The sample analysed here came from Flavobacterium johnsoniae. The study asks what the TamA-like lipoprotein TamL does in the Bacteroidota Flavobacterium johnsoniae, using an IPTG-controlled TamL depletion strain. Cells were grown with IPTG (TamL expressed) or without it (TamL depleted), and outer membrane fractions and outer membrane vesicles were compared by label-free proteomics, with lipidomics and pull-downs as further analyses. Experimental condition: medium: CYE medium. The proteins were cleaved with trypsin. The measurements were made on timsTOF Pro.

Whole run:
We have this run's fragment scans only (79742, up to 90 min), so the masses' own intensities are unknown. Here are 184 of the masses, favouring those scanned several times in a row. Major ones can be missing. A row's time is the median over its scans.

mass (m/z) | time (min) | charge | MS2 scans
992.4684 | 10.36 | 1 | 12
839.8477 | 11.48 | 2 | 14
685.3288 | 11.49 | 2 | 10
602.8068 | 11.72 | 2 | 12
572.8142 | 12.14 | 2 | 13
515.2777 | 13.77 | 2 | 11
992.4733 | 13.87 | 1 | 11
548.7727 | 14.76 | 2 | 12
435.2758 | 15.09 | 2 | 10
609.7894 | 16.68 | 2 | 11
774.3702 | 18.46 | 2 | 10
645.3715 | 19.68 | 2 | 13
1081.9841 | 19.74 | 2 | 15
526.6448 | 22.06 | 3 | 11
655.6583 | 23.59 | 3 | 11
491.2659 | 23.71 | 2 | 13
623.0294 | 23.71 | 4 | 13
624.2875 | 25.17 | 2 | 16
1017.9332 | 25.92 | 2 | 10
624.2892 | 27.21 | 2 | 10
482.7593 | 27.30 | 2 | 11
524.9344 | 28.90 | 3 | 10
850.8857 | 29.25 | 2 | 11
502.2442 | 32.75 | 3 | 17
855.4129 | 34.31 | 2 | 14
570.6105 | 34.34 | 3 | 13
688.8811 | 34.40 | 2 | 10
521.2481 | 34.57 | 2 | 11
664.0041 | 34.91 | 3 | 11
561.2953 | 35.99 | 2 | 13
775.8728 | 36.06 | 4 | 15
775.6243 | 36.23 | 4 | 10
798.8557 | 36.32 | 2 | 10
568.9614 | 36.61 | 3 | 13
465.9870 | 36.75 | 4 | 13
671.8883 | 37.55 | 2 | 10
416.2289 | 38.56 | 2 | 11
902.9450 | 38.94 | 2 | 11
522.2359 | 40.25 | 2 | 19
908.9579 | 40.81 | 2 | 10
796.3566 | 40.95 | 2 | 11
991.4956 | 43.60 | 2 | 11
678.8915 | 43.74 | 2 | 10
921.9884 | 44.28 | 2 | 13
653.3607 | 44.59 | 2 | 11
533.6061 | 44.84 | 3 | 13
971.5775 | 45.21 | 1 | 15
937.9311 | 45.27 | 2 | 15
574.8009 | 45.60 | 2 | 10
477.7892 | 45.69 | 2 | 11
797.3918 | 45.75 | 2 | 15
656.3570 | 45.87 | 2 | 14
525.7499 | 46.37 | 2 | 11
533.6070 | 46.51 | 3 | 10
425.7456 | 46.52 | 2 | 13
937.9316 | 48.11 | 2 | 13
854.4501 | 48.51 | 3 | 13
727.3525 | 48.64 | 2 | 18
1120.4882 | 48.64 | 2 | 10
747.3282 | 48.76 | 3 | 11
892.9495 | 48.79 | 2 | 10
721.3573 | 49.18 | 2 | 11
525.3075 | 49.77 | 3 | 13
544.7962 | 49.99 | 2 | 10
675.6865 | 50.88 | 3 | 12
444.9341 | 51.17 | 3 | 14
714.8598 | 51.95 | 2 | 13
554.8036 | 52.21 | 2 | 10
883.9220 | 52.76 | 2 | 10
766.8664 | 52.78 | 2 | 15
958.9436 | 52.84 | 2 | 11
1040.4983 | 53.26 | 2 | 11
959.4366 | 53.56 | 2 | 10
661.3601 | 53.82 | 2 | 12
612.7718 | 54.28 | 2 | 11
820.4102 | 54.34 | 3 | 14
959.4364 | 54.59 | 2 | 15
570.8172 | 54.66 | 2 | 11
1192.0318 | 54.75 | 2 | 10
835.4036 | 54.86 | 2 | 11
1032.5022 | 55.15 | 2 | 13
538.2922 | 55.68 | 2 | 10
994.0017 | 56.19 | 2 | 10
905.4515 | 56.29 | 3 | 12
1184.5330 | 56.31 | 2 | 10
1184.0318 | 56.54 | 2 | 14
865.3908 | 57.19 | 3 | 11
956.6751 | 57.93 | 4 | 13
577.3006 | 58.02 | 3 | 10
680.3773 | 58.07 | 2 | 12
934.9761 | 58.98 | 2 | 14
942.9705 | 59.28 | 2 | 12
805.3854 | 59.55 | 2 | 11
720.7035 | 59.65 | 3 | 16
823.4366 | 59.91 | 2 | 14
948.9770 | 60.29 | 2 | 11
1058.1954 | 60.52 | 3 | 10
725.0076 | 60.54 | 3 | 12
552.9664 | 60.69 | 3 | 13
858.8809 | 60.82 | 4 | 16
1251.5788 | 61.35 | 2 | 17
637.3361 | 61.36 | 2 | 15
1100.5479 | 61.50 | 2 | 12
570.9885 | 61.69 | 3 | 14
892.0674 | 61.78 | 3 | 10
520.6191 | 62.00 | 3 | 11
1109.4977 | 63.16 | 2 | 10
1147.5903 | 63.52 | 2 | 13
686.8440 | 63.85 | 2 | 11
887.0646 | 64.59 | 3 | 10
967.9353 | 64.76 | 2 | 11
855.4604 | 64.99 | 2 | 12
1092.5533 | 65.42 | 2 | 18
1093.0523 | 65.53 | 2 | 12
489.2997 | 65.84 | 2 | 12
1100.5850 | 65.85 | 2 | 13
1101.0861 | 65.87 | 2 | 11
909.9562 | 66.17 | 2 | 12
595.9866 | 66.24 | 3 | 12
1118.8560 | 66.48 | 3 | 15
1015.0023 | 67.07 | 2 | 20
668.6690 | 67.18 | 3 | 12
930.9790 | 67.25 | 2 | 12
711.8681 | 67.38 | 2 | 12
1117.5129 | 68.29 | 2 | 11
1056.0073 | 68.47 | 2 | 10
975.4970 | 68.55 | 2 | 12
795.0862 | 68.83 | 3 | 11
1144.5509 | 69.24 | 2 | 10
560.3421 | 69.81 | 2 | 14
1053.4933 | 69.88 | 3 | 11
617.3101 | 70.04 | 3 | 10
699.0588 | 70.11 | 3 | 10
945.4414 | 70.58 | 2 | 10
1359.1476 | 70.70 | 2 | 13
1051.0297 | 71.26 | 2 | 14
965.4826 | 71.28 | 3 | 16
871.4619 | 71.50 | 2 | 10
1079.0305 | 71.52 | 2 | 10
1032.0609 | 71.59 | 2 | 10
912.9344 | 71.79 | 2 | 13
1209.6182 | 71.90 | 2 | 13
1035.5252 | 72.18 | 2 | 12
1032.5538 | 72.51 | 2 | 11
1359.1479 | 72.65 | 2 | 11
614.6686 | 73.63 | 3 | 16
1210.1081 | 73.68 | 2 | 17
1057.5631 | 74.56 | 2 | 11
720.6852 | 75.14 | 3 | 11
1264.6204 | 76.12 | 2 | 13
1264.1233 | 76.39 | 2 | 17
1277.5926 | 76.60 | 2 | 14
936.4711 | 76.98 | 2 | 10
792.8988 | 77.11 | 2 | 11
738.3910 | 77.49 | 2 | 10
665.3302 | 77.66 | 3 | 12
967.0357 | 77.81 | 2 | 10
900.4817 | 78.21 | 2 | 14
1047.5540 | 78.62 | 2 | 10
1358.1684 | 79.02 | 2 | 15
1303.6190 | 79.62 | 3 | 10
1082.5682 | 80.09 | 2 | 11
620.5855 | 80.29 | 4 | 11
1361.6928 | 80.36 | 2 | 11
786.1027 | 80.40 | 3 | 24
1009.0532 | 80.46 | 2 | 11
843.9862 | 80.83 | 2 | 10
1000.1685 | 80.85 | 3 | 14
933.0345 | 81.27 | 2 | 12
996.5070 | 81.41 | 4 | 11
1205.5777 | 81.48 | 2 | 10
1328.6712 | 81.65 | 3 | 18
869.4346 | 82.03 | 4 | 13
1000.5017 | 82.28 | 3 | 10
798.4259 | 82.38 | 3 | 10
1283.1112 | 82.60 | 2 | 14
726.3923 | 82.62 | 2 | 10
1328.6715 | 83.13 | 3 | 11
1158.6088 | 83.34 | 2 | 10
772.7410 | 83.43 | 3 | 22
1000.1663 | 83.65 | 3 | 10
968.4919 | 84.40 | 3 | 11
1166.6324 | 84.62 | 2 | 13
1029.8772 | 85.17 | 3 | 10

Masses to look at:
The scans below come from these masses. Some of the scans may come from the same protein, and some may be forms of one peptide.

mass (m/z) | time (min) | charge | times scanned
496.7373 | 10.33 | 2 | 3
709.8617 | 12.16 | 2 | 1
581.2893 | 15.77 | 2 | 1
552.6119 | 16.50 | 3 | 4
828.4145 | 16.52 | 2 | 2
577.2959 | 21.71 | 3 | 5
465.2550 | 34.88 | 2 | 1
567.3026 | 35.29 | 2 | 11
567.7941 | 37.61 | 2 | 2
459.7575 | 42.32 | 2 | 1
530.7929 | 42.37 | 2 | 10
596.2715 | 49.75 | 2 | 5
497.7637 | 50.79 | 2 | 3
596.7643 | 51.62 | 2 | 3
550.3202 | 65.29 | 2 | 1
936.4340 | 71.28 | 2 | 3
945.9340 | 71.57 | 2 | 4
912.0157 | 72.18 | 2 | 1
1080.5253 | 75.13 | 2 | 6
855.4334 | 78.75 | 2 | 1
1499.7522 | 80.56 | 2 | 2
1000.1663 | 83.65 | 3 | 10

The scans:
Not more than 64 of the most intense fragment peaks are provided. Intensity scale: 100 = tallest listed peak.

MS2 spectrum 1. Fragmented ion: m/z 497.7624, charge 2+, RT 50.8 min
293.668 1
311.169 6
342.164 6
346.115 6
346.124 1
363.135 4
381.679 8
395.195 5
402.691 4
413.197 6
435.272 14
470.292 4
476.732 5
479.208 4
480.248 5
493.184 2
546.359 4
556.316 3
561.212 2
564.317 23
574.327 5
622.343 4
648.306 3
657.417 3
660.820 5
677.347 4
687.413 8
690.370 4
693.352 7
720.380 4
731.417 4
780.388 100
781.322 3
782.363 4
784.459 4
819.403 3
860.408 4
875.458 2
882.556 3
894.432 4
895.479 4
What each peak is: y3 +IFR at 435.27; y4 +E at 564.32; y5 +E at 693.35; y6 +S at 780.39; y7-H2O at 875.46; b4-H2O at 413.20; SEE internal at 346.12
Leading candidate: TISEEIFR
Match probability: 99%
From: Molybdopterin dehydrogenase, FAD-binding (Fjoh_4201, A5FC65)

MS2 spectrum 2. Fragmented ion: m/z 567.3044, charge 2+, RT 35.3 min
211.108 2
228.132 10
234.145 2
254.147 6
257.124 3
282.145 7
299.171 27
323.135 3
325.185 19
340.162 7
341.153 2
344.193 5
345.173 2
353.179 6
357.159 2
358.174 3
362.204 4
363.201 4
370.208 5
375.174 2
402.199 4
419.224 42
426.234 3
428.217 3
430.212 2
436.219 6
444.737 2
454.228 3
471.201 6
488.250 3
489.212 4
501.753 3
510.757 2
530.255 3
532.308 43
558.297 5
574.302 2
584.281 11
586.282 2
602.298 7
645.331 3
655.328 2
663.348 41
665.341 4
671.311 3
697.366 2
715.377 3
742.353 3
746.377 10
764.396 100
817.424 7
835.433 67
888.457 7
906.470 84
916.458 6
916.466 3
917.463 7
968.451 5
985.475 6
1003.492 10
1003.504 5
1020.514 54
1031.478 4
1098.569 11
What each peak is: y2 +SK at 234.15; y3 +Q at 362.20; y4 +G at 419.22; y5 +I at 532.31; y6 +M at 663.35; y7 +T at 764.40; y8 +A at 835.43; y9 +A at 906.47; y10 +N at 1020.51; y10++ at 510.76; b2 +IN at 228.13; b3 +A at 299.17; b4 +A at 370.21; b6 +TM at 602.30; b7 +I at 715.38; y3-H2O at 344.19; y3-NH3 at 345.17; y4-NH3 at 402.20; y8-H2O at 817.42; y9-H2O at 888.46; y9-H2O++ at 444.74; y10-NH3 at 1003.49; y10-H2O++ at 501.75; b2-NH3 at 211.11; b3-NH3 at 282.15; b4-NH3 at 353.18; b5-NH3 at 454.23; b6-H2O at 584.28; b7-H2O at 697.37; a6 at 574.30; p-H2O++ at 558.30; NAA internal at 257.12; NAAT internal at 358.17; MIGQ internal at 430.21
Leading candidate: INAATMIGQSK
Match probability: 99%
From: L-glutamate gamma-semialdehyde dehydrogenase (SAMN05444388_101152, A0A1M5FX64)

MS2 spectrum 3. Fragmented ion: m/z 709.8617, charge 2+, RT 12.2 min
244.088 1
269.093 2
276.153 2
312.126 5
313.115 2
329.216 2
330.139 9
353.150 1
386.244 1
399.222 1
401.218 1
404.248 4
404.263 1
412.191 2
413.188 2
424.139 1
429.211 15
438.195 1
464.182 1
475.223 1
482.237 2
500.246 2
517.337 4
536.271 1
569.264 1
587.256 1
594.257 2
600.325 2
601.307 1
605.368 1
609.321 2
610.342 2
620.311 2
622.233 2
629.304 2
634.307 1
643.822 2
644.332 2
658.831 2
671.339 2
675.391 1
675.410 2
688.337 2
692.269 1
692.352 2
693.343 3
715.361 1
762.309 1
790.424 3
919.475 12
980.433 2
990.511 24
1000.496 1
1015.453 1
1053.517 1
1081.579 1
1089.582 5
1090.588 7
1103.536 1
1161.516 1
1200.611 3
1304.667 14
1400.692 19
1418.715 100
What each peak is: y2 +EK at 276.15; y3 +K at 404.25; y4 +I at 517.34; y6 +AS at 675.41; y7 +D at 790.42; y8 +E at 919.48; y9 +A at 990.51; y10 +V at 1089.58; y11++ +Q at 609.32; y12 +S at 1304.67; b3 +NSQ at 330.14; b4 +V at 429.21; b5 +A at 500.25; b10 at 1015.45; y3-H2O at 386.24; y11-NH3 at 1200.61; y11-H2O++ at 600.33; y12-H2O++ at 643.82; y12-NH3++ at 644.33; b3-H2O at 312.13; b3-NH3 at 313.12; b4-NH3 at 412.19; b5-H2O at 482.24; p at 1418.72; SIK internal at 329.22; y10 isotope at 1090.59
Leading candidate: NSQVAEDASIKEK
Match probability: 99%
From: Molybdopterin dehydrogenase, FAD-binding (Fjoh_4201, A5FC65)

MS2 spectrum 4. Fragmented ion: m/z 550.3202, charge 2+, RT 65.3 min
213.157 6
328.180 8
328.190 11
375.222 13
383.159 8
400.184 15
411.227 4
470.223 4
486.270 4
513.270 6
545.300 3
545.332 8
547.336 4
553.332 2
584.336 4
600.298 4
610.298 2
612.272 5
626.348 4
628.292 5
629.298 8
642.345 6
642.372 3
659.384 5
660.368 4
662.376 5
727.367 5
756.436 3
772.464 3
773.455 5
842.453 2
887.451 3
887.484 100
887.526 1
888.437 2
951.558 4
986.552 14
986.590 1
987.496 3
What each peak is: y3 +DLK at 375.22; y5 +GL at 545.33; y6 +N at 659.38; y7 +I at 772.46; y8 +D at 887.48; y9 +V at 986.55; b2 +LV at 213.16; b3 +D at 328.19; y6-NH3 at 642.35; DING internal at 400.18
Leading candidate: LVDINGLDLK
Match probability: 99%
From: Molybdopterin dehydrogenase, FAD-binding (Fjoh_4201, A5FC65)

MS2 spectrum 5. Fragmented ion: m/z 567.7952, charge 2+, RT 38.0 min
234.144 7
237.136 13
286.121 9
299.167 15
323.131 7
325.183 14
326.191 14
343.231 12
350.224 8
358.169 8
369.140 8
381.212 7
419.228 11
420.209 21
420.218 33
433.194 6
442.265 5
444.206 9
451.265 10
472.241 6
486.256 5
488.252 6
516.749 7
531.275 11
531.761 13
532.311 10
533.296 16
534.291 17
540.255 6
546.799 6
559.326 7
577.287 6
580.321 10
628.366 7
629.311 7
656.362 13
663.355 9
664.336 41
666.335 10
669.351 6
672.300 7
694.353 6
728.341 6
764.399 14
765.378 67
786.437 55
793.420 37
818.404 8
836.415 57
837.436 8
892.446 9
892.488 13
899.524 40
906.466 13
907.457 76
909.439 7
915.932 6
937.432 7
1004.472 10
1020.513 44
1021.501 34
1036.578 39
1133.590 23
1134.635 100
Compared with scan 2, this peptide measures about 0.98 Da heavier. Shared peaks include scan 2's b3 and y2. Moved by the same mass: that scan's y4 to 420.21, y5 to 533.30, y6 to 664.34, y7 to 765.38, y8 to 836.42.
What each peak is: y2 +SK at 234.14; y4 +GQ(deam) at 420.21; y5 +I at 533.30; y6 +M at 664.34; y7 +T at 765.38; y8 +A at 836.42; y9 +A at 907.46; y10 +N at 1021.50; b3 +INA at 299.17; y8-H2O at 818.40; y10-NH3 at 1004.47
Leading candidate: INAATMIGQ(deam)SK
Match probability: 90%
From: L-glutamate gamma-semialdehyde dehydrogenase (SAMN05444388_101152, A0A1M5FX64)

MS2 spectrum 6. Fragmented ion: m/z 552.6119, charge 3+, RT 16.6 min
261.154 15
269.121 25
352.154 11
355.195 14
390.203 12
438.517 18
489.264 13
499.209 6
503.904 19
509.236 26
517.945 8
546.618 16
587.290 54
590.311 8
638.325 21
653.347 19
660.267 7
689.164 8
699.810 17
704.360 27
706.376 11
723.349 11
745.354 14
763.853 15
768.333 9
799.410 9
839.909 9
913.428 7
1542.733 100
What each peak is: y2 +NK at 261.15; y4 +LD at 489.26; y5 +T at 590.31; y6 +N at 704.36; y10++ at 587.29; y13++ +GNT at 723.35; y14 +P at 1542.73; PGN internal at 269.12; PEK internal at 355.20
Leading candidate: LPGNTPEKDNTLDNK
Match probability: 99%
From: Molybdopterin dehydrogenase, FAD-binding (Fjoh_4201, A5FC65)

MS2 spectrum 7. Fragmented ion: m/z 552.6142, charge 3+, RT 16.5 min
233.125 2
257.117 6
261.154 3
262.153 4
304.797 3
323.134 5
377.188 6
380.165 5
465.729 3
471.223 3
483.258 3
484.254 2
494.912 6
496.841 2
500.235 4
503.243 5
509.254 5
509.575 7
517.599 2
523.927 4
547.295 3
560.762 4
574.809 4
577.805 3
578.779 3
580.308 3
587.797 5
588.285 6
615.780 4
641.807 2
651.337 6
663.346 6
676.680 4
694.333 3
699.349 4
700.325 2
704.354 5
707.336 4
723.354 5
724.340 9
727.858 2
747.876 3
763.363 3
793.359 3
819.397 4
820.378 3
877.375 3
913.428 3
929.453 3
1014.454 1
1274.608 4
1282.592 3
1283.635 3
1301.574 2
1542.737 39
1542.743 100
Same precursor as scan 6 and at about the same time. Recurring here: that scan's y2, y6, y13++ and y14.
What each peak is: y2 +NK at 261.15; y6 at 704.35; y7 +D at 819.40; y11 at 1274.61; y13++ +GN at 723.35; y14 +P at 1542.74; b5 at 483.26; b6 +P at 580.31; y8-H2O at 929.45; y8-NH3++ at 465.73; y10-NH3++ at 578.78; y14-NH3++ at 763.36
Leading candidate: LPGNTPEKDNTLDNK
Match probability: 99%
From: Molybdopterin dehydrogenase, FAD-binding (Fjoh_4201, A5FC65)

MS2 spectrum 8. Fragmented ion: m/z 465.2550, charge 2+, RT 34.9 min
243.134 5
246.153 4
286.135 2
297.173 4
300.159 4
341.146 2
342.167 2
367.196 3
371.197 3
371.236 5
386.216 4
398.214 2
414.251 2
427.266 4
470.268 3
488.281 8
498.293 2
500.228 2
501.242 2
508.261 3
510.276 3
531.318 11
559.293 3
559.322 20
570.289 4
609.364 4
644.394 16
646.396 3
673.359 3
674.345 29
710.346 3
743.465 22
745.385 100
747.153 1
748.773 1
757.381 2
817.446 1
What each peak is: y2 +AR at 246.15; y4 +LE at 488.28; y5 +A at 559.32; y6 +N(deam) at 674.35; y7 +A at 745.39; b4 at 371.20; y4-H2O at 470.27; LE internal at 243.13
Leading candidate: AIAN(deam)ALEAR
Match probability: 99%
From: L-glutamate gamma-semialdehyde dehydrogenase (SAMN05444388_101152, A0A1M5FX64)

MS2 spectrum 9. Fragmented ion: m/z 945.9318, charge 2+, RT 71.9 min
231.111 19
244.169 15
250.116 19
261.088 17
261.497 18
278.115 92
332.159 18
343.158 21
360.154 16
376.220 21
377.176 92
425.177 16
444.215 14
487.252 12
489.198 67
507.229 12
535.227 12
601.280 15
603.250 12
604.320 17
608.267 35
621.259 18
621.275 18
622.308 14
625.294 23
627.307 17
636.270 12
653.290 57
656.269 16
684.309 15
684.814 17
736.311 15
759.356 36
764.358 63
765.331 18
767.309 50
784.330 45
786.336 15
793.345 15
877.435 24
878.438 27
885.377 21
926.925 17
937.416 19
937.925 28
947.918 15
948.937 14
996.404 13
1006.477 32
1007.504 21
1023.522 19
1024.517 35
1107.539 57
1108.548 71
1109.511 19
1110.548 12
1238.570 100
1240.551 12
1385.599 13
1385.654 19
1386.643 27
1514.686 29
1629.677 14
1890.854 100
What each peak is: y2 +PK at 244.17; y4 +DQ at 487.25; y6 +YN at 764.36; y7 +I at 877.44; y8 +Q(deam) at 1006.48; y9 +T at 1107.54; y10 +M at 1238.57; y11 +F at 1385.65; y12 +E at 1514.69; b2 +YN at 278.12; b3 +V at 377.18; b5 +EF at 653.29; b6 +M at 784.33; b7 +T at 885.38; y11-H2O++ at 684.31; y11-NH3++ at 684.81; b2-NH3 at 261.09; b3-NH3 at 360.15; b4-NH3 at 489.20; b5-NH3 at 636.27; b6-NH3 at 767.31; b8-H2O at 996.40; b9-H2O at 1109.51; b13-H2O at 1629.68; a2 at 250.12; a5 at 625.29; p-NH3++ at 937.42; p at 1890.85; VEFM internal at 507.23; y7 isotope at 878.44; p-NH3++ isotope at 937.93; y9 isotope at 1108.55
Leading candidate: YNVEFMTQ(deam)IYNDQPK
Match probability: 90%
Alternative assignments: YNVEFMTQIYN(deam)DQPK [5%]
These differ only in where the modification sits.
From: L-glutamate gamma-semialdehyde dehydrogenase (SAMN05444388_101152, A0A1M5FX64)

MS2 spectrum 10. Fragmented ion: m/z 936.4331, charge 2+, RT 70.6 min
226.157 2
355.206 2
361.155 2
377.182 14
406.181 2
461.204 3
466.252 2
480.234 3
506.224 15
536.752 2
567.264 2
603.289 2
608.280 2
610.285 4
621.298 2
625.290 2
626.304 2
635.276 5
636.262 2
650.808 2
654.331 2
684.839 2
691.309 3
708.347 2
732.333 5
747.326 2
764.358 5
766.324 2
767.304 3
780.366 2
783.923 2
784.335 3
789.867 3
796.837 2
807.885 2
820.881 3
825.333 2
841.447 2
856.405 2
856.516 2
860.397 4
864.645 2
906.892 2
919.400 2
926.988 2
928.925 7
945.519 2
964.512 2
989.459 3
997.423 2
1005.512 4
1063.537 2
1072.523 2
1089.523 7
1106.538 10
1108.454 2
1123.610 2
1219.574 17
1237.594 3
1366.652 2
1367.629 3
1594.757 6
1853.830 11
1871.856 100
Against scan 9, the neutral mass is about 19.00 Da lighter. Shared peaks include scan 9's b3, b6 and y6. Shifted by that mass: that scan's y10 to 1219.57, y11 to 1366.65.
What each peak is: y6 at 764.36; y8 +QI at 1005.51; y10 +MT(-h2o) at 1219.57; y10++ at 610.29; y11 +F at 1366.65; y13 +VE at 1594.76; b3 +YNV at 377.18; b4 +E at 506.22; b6 +FM at 784.34; y2-H2O at 226.16; y6-NH3 at 747.33; b5-H2O at 635.28; b5-NH3 at 636.26; b6-H2O at 766.32; b6-NH3 at 767.30; p at 1871.86
Leading candidate: YNVEFMT(-h2o)QIYNDQPK
Match probability: 70%
From: L-glutamate gamma-semialdehyde dehydrogenase (SAMN05444388_101152, A0A1M5FX64), if the peptide is right

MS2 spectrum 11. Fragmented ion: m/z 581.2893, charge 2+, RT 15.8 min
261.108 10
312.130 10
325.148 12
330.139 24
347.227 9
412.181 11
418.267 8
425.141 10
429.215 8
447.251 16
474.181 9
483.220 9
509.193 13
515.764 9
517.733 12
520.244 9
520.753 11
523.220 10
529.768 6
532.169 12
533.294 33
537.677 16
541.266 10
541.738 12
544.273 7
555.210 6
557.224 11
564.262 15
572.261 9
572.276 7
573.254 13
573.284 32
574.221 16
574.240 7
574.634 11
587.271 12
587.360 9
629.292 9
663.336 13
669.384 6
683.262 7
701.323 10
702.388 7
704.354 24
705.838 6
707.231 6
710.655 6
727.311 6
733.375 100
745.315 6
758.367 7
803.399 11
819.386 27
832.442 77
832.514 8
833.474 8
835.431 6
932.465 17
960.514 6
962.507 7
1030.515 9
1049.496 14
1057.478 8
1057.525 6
Against scan 3, this peptide measures about 257.14 Da lighter. Recurring here: that scan's b3 and b4. Shifted by that mass: scan 3's y6 to 418.27 (y4 here), y9 to 733.38 (y7 here), y10 to 832.44 (y8 here).
What each peak is: y3 +SIK at 347.23; y4 +A at 418.27; y5 +D at 533.29; y7 +AE at 733.38; y8 +V at 832.44; y9 +Q at 960.51; b3 +NSQ at 330.14; b4 +V at 429.22; b6 +AE at 629.29; y10-NH3 at 1030.52; y10-NH3++ at 515.76; b3-H2O at 312.13; b4-NH3 at 412.18; b5-NH3 at 483.22
Leading candidate: NSQVAEDASIK
Match probability: 99%
From: Molybdopterin dehydrogenase, FAD-binding (Fjoh_4201, A5FC65)

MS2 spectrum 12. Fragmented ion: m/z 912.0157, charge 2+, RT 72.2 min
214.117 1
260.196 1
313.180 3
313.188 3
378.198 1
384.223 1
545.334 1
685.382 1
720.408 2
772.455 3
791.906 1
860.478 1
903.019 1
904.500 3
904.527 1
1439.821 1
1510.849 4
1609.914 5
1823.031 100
What each peak is: y2 +LK at 260.20; y5 +GLD at 545.33; y7 +IN at 772.46; y13 at 1439.82; y13++ at 720.41; y14 +A at 1510.85; y15 +V at 1609.91; b2 +NV at 214.12; b3 +V at 313.19; b4 +A at 384.22; p-H2O++ at 903.02; p at 1823.03
Leading candidate: NVVAPDKLVDINGLDLK
Match probability: 90%
From: Molybdopterin dehydrogenase, FAD-binding (Fjoh_4201, A5FC65)

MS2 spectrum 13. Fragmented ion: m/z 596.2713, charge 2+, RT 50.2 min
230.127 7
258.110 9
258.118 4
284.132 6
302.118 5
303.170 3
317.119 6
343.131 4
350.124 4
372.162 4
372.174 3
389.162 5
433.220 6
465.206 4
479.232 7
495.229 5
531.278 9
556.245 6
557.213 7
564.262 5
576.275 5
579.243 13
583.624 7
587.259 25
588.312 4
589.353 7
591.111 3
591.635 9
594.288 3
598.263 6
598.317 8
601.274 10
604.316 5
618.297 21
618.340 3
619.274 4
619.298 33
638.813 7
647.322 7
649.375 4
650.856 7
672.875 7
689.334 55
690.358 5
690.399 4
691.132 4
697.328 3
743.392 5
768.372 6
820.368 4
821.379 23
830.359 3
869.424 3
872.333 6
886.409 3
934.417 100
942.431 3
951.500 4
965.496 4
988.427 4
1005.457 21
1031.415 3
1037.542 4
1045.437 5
What each peak is: y4 at 618.30; y5 +A at 689.33; y6 +M at 820.37; y7 +N at 934.42; y8 +A at 1005.46; b3 +WAN at 372.16; y4-NH3 at 601.27; y8-NH3 at 988.43; b5-NH3 at 557.21; b7-NH3 at 872.33; a2 at 230.13; p-H2O++ at 587.26; MAW internal at 389.16
Leading candidate: WANMAWEQR
Match probability: 99%
From: L-glutamate gamma-semialdehyde dehydrogenase (SAMN05444388_101152, A0A1M5FX64)

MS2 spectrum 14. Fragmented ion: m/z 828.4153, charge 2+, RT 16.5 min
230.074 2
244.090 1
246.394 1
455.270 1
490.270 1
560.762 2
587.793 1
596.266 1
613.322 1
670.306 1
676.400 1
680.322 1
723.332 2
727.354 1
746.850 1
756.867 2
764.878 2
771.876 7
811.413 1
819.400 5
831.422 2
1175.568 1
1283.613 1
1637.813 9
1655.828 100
What each peak is: y7 at 819.40; y14++ at 771.88; b14-NH3++ at 746.85; p at 1655.83
Leading candidate: LPGNTPEKDNTLDNK
Match probability: 60%
From: Molybdopterin dehydrogenase, FAD-binding (Fjoh_4201, A5FC65), if the peptide is right

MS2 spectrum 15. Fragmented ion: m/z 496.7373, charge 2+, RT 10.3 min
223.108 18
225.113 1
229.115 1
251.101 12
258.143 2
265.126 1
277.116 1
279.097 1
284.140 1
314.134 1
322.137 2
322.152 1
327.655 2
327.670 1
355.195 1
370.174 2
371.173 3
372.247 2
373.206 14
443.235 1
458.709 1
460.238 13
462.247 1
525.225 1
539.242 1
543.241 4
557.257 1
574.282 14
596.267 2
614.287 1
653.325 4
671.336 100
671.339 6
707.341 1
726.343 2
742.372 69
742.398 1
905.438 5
What each peak is: y3 +PEK at 373.21; y4 +S at 460.24; y5 +N at 574.28; y6 +P at 671.34; y7 +A at 742.37; y8 +Y at 905.44; b2 +SY at 251.10; b3 +A at 322.14; y2-H2O at 258.14; y3-H2O at 355.20; y5-NH3 at 557.26; y6-H2O at 653.33; y6-NH3++ at 327.66; a2 at 223.11; SPE internal at 314.13; APNS internal at 370.17; PNSPE internal at 525.23
Leading candidate: SYAPNSPEK
Match probability: 99%
From: L-glutamate gamma-semialdehyde dehydrogenase (SAMN05444388_101152, A0A1M5FX64)

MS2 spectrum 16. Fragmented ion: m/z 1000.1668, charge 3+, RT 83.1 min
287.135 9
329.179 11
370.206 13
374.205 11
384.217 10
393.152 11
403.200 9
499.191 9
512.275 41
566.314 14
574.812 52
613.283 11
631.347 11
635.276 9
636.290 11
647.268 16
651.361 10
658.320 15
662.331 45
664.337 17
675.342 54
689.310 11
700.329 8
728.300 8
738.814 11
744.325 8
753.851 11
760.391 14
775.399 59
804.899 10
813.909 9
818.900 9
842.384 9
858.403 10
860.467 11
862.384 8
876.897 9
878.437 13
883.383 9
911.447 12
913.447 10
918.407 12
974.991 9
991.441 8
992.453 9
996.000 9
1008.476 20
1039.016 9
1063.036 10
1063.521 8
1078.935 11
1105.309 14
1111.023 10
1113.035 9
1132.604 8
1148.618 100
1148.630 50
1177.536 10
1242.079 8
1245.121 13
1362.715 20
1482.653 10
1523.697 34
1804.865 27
What each peak is: y6 at 662.33; y10 at 1148.62; y10++ at 574.81; y12 +DV at 1362.72; y17++ at 996.00; b4 at 370.21; b6 +AA at 512.28; b7 +Y at 675.34; b10 +TTM at 1008.48; b14 at 1523.70; b7-NH3 at 658.32; b10-NH3 at 991.44; b11-NH3 at 1177.54; SQI internal at 329.18; PLY internal at 374.21
Leading candidate: AAVQAAYTTMWNSQIDVPLYIGSEEIK
Match probability: 90%
From: L-glutamate gamma-semialdehyde dehydrogenase (SAMN05444388_101152, A0A1M5FX64)

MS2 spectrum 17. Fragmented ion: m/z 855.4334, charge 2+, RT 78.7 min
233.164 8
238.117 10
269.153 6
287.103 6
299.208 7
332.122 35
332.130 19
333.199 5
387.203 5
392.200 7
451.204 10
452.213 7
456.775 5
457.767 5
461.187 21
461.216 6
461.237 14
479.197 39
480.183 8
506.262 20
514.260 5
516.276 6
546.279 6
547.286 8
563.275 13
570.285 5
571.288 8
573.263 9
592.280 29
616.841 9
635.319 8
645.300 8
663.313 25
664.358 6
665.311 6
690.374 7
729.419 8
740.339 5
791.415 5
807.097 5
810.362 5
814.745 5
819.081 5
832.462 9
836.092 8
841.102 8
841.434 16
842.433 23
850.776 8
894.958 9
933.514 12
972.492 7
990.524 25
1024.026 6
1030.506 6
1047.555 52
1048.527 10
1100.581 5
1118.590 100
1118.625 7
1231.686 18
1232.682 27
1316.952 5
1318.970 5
What each peak is: y4 at 506.26; y7 +NLV at 832.46; y8 +T at 933.51; y9 +G at 990.52; y10 +G at 1047.56; y11 +A at 1118.59; y12 +I at 1231.69; b3 +EAM at 332.13; b4 +F at 479.20; b5 +I at 592.28; b6 +A at 663.31; y10-NH3 at 1030.51; y11-H2O at 1100.58; b4-H2O at 461.19; b6-H2O at 645.30; a4 at 451.20; a6 at 635.32; MFI internal at 392.20; y12 isotope at 1232.68
Leading candidate: EAMFIAGGTNLVDLMK
Match probability: 99%
From: Molybdopterin dehydrogenase, FAD-binding (Fjoh_4201, A5FC65)

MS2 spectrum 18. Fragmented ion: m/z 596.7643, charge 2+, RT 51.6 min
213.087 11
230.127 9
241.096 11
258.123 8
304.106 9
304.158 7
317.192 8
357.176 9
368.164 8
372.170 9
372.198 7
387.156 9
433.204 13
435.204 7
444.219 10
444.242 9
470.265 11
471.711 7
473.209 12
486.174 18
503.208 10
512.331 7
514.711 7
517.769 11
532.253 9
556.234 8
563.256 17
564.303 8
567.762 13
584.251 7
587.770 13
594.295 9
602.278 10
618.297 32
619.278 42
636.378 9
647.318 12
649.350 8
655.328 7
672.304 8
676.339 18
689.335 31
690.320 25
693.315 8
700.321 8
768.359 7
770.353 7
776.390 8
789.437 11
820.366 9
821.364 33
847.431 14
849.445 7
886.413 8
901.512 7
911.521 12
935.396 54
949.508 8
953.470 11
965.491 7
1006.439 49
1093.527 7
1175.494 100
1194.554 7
Compared with scan 13, this peptide measures about 0.99 Da heavier. Recurring here: that scan's b3. Moved by the same mass: that scan's y4 to 619.28, y5 to 690.32, y6 to 821.36, y7 to 935.40, y8 to 1006.44.
What each peak is: y2 +Q(deam)R at 304.16; y3 +E at 433.20; y4 +W at 619.28; y5 +A at 690.32; y6 +M at 821.36; y7 +N at 935.40; y8 +A at 1006.44; b2 +WA at 258.12; b3 +N at 372.17; b4 +M at 503.21; y5-H2O at 672.30; b4-NH3 at 486.17; b5-H2O at 556.23; a2 at 230.13; p-H2O++ at 587.77
Leading candidate: WANMAWEQ(deam)R
Match probability: 99%
From: L-glutamate gamma-semialdehyde dehydrogenase (SAMN05444388_101152, A0A1M5FX64)

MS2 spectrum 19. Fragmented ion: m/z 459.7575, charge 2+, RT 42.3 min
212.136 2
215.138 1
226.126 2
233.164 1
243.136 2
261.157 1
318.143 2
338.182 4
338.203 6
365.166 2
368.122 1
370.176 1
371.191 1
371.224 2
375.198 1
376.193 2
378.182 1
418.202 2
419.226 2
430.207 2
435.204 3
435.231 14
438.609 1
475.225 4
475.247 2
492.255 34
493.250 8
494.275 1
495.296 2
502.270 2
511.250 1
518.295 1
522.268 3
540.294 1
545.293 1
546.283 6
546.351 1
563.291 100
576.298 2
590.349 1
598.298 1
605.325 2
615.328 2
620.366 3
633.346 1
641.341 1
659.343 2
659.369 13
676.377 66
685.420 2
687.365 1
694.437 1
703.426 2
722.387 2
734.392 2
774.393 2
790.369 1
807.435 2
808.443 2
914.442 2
What each peak is: y2 +YR at 338.18; y3 +P at 435.23; y4 +G at 492.26; y5 +A at 563.29; y6 +I at 676.38; b2 +EL at 243.14; y3-NH3 at 418.20; y4-NH3 at 475.23; y6-NH3 at 659.34; b3-H2O at 338.20; a2 at 215.14; GPY internal at 318.14
Leading candidate: ELIAGPYR
Match probability: 99%
From: L-glutamate gamma-semialdehyde dehydrogenase (SAMN05444388_101152, A0A1M5FX64)

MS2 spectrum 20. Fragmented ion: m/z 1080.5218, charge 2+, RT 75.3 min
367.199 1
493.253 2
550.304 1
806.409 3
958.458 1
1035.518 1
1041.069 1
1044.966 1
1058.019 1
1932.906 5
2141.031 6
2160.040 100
What each peak is: y4 at 550.30; y16 at 1932.91; b4 at 493.25; b7 +AEI at 806.41; y16-NH3++ at 958.46; p at 2160.04
Leading candidate: NIHQAEIDSSC(cam)ELIDFLR
Match probability: 60%
From: L-glutamate gamma-semialdehyde dehydrogenase (SAMN05444388_101152, A0A1M5FX64), if the peptide is right

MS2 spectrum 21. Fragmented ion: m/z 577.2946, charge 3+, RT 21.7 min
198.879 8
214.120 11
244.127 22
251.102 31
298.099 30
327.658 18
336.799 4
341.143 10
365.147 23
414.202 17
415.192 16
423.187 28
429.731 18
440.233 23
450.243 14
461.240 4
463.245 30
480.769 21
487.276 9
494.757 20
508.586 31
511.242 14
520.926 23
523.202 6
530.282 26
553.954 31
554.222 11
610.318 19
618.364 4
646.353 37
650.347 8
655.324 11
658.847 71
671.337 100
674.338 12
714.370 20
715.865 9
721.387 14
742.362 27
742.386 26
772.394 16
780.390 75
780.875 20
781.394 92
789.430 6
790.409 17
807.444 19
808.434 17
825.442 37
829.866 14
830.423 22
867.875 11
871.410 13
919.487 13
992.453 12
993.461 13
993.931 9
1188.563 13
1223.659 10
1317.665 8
What each peak is: y6 at 671.34; y7 +A at 742.36; y9 +SY at 992.45; y12++ +PVK at 658.85; y14++ +NE at 780.39; b4 at 414.20; b5 +P at 511.24; b6 +V at 610.32; b8 +KS at 825.44; b9++ +Y at 494.76; b10++ +A at 530.28; y6-NH3++ at 327.66; y13-H2O++ at 714.37; b7-NH3 at 721.39; b8-H2O at 807.44; b8-NH3 at 808.43; NEP internal at 341.14; PVKSYA internal at 646.35; y9 isotope at 993.46
Leading candidate: AVNEPVKSYAPNSPEK
Match probability: 99%
From: L-glutamate gamma-semialdehyde dehydrogenase (SAMN05444388_101152, A0A1M5FX64)

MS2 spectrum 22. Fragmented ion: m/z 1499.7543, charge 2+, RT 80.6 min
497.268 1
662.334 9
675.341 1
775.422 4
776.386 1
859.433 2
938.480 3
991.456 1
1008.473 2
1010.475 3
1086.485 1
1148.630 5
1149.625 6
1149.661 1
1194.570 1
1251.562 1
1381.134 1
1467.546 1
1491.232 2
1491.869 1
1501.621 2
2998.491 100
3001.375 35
The same neutral mass as scan 16, in a different charge state, but 3 min earlier. Shared peaks include scan 16's b7, b10, y6 and y10.
What each peak is: y6 at 662.33; y7 +I at 775.42; y8 +Y at 938.48; y10 +PL at 1148.63; b7 at 675.34; b8 +T at 776.39; b10 +TM at 1008.47; b11 +W at 1194.57; b9-H2O at 859.43; b10-NH3 at 991.46; p-NH3++ at 1491.23; p at 2998.49; y10 isotope at 1149.63
Leading candidate: AAVQAAYTTMWNSQIDVPLYIGSEEIK
Match probability: 90%
From: L-glutamate gamma-semialdehyde dehydrogenase (SAMN05444388_101152, A0A1M5FX64)

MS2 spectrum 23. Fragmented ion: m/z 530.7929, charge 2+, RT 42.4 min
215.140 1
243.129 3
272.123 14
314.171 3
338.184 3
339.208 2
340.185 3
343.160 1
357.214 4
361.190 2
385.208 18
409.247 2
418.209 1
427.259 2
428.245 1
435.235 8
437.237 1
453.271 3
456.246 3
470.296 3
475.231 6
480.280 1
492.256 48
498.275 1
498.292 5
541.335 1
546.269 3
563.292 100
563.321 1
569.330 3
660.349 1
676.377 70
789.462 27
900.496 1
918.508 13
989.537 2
Relative to scan 19, this peptide measures about 142.07 Da heavier. Recurring here: that scan's y2, y3, y4, y5 and y6. Moved by the same mass: scan 19's b2 to 385.21 (b4 here).
What each peak is: y2 +YR at 338.18; y3 +P at 435.24; y4 +G at 492.26; y5 +A at 563.29; y6 +I at 676.38; y7 +L at 789.46; y8 +E at 918.51; y9 +A at 989.54; b3 +AAE at 272.12; b4 +L at 385.21; b5 +I at 498.29; b6 +A at 569.33; y3-NH3 at 418.21; y4-NH3 at 475.23; y5-NH3 at 546.27; y8-H2O at 900.50; b5-H2O at 480.28; a4 at 357.21; a5 at 470.30; a6 at 541.34; AEL internal at 314.17; AELI internal at 427.26
Leading candidate: AAELIAGPYR
Match probability: 99%
From: L-glutamate gamma-semialdehyde dehydrogenase (SAMN05444388_101152, A0A1M5FX64)

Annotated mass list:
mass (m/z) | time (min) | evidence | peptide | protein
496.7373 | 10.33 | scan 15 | SYAPNSPEK | L-glutamate gamma-semialdehyde dehydrogenase (A0A1M5FX64)
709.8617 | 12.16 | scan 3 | NSQVAEDASIKEK | Molybdopterin dehydrogenase, FAD-binding (A5FC65)
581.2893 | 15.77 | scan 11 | NSQVAEDASIK | Molybdopterin dehydrogenase, FAD-binding (A5FC65)
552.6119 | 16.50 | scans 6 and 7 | LPGNTPEKDNTLDNK | Molybdopterin dehydrogenase, FAD-binding (A5FC65)
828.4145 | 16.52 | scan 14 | LPGNTPEKDNTLDNK (uncertain) | Molybdopterin dehydrogenase, FAD-binding (A5FC65), if the peptide is right
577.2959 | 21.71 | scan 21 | AVNEPVKSYAPNSPEK | L-glutamate gamma-semialdehyde dehydrogenase (A0A1M5FX64)
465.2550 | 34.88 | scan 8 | AIAN(deam)ALEAR | L-glutamate gamma-semialdehyde dehydrogenase (A0A1M5FX64)
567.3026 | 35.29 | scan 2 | INAATMIGQSK | L-glutamate gamma-semialdehyde dehydrogenase (A0A1M5FX64)
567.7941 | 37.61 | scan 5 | INAATMIGQ(deam)SK | L-glutamate gamma-semialdehyde dehydrogenase (A0A1M5FX64)
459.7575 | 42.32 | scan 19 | ELIAGPYR | L-glutamate gamma-semialdehyde dehydrogenase (A0A1M5FX64)
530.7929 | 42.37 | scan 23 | AAELIAGPYR | L-glutamate gamma-semialdehyde dehydrogenase (A0A1M5FX64)
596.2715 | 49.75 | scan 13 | WANMAWEQR | L-glutamate gamma-semialdehyde dehydrogenase (A0A1M5FX64)
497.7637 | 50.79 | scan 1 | TISEEIFR | Molybdopterin dehydrogenase, FAD-binding (A5FC65)
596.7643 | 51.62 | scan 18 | WANMAWEQ(deam)R | L-glutamate gamma-semialdehyde dehydrogenase (A0A1M5FX64)
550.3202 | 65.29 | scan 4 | LVDINGLDLK | Molybdopterin dehydrogenase, FAD-binding (A5FC65)
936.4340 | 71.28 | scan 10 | YNVEFMT(-h2o)QIYNDQPK (uncertain) | L-glutamate gamma-semialdehyde dehydrogenase (A0A1M5FX64), if the peptide is right
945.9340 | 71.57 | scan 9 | YNVEFMTQ(deam)IYNDQPK (site uncertain) | L-glutamate gamma-semialdehyde dehydrogenase (A0A1M5FX64)
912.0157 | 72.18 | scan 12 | NVVAPDKLVDINGLDLK | Molybdopterin dehydrogenase, FAD-binding (A5FC65)
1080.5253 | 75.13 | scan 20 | NIHQAEIDSSC(cam)ELIDFLR (uncertain) | L-glutamate gamma-semialdehyde dehydrogenase (A0A1M5FX64), if the peptide is right
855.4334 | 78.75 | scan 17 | EAMFIAGGTNLVDLMK | Molybdopterin dehydrogenase, FAD-binding (A5FC65)
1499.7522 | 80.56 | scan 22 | AAVQAAYTTMWNSQIDVPLYIGSEEIK | L-glutamate gamma-semialdehyde dehydrogenase (A0A1M5FX64)
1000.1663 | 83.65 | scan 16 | AAVQAAYTTMWNSQIDVPLYIGSEEIK | L-glutamate gamma-semialdehyde dehydrogenase (A0A1M5FX64)

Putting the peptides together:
- Scans 1, 3, 4, 6, 7, 11, 12 and 17: 7 peptides of Molybdopterin dehydrogenase, FAD-binding (Fjoh_4201, A5FC65). These scans cover residues 24-39, 41-57, 74-86, 194-208 and 282-289 of its 326 residues. Scan 14 may belong here too.
- Scans 2, 5, 8, 9, 13, 15, 16, 18, 19, 21, 22 and 23: 9 peptides of L-glutamate gamma-semialdehyde dehydrogenase (SAMN05444388_101152, A0A1M5FX64). These scans cover residues 11-53, 84-92, 95-103, 110-119, 122-132 and 151-165 of its 541 residues. Scans 10 and 20 may belong here too.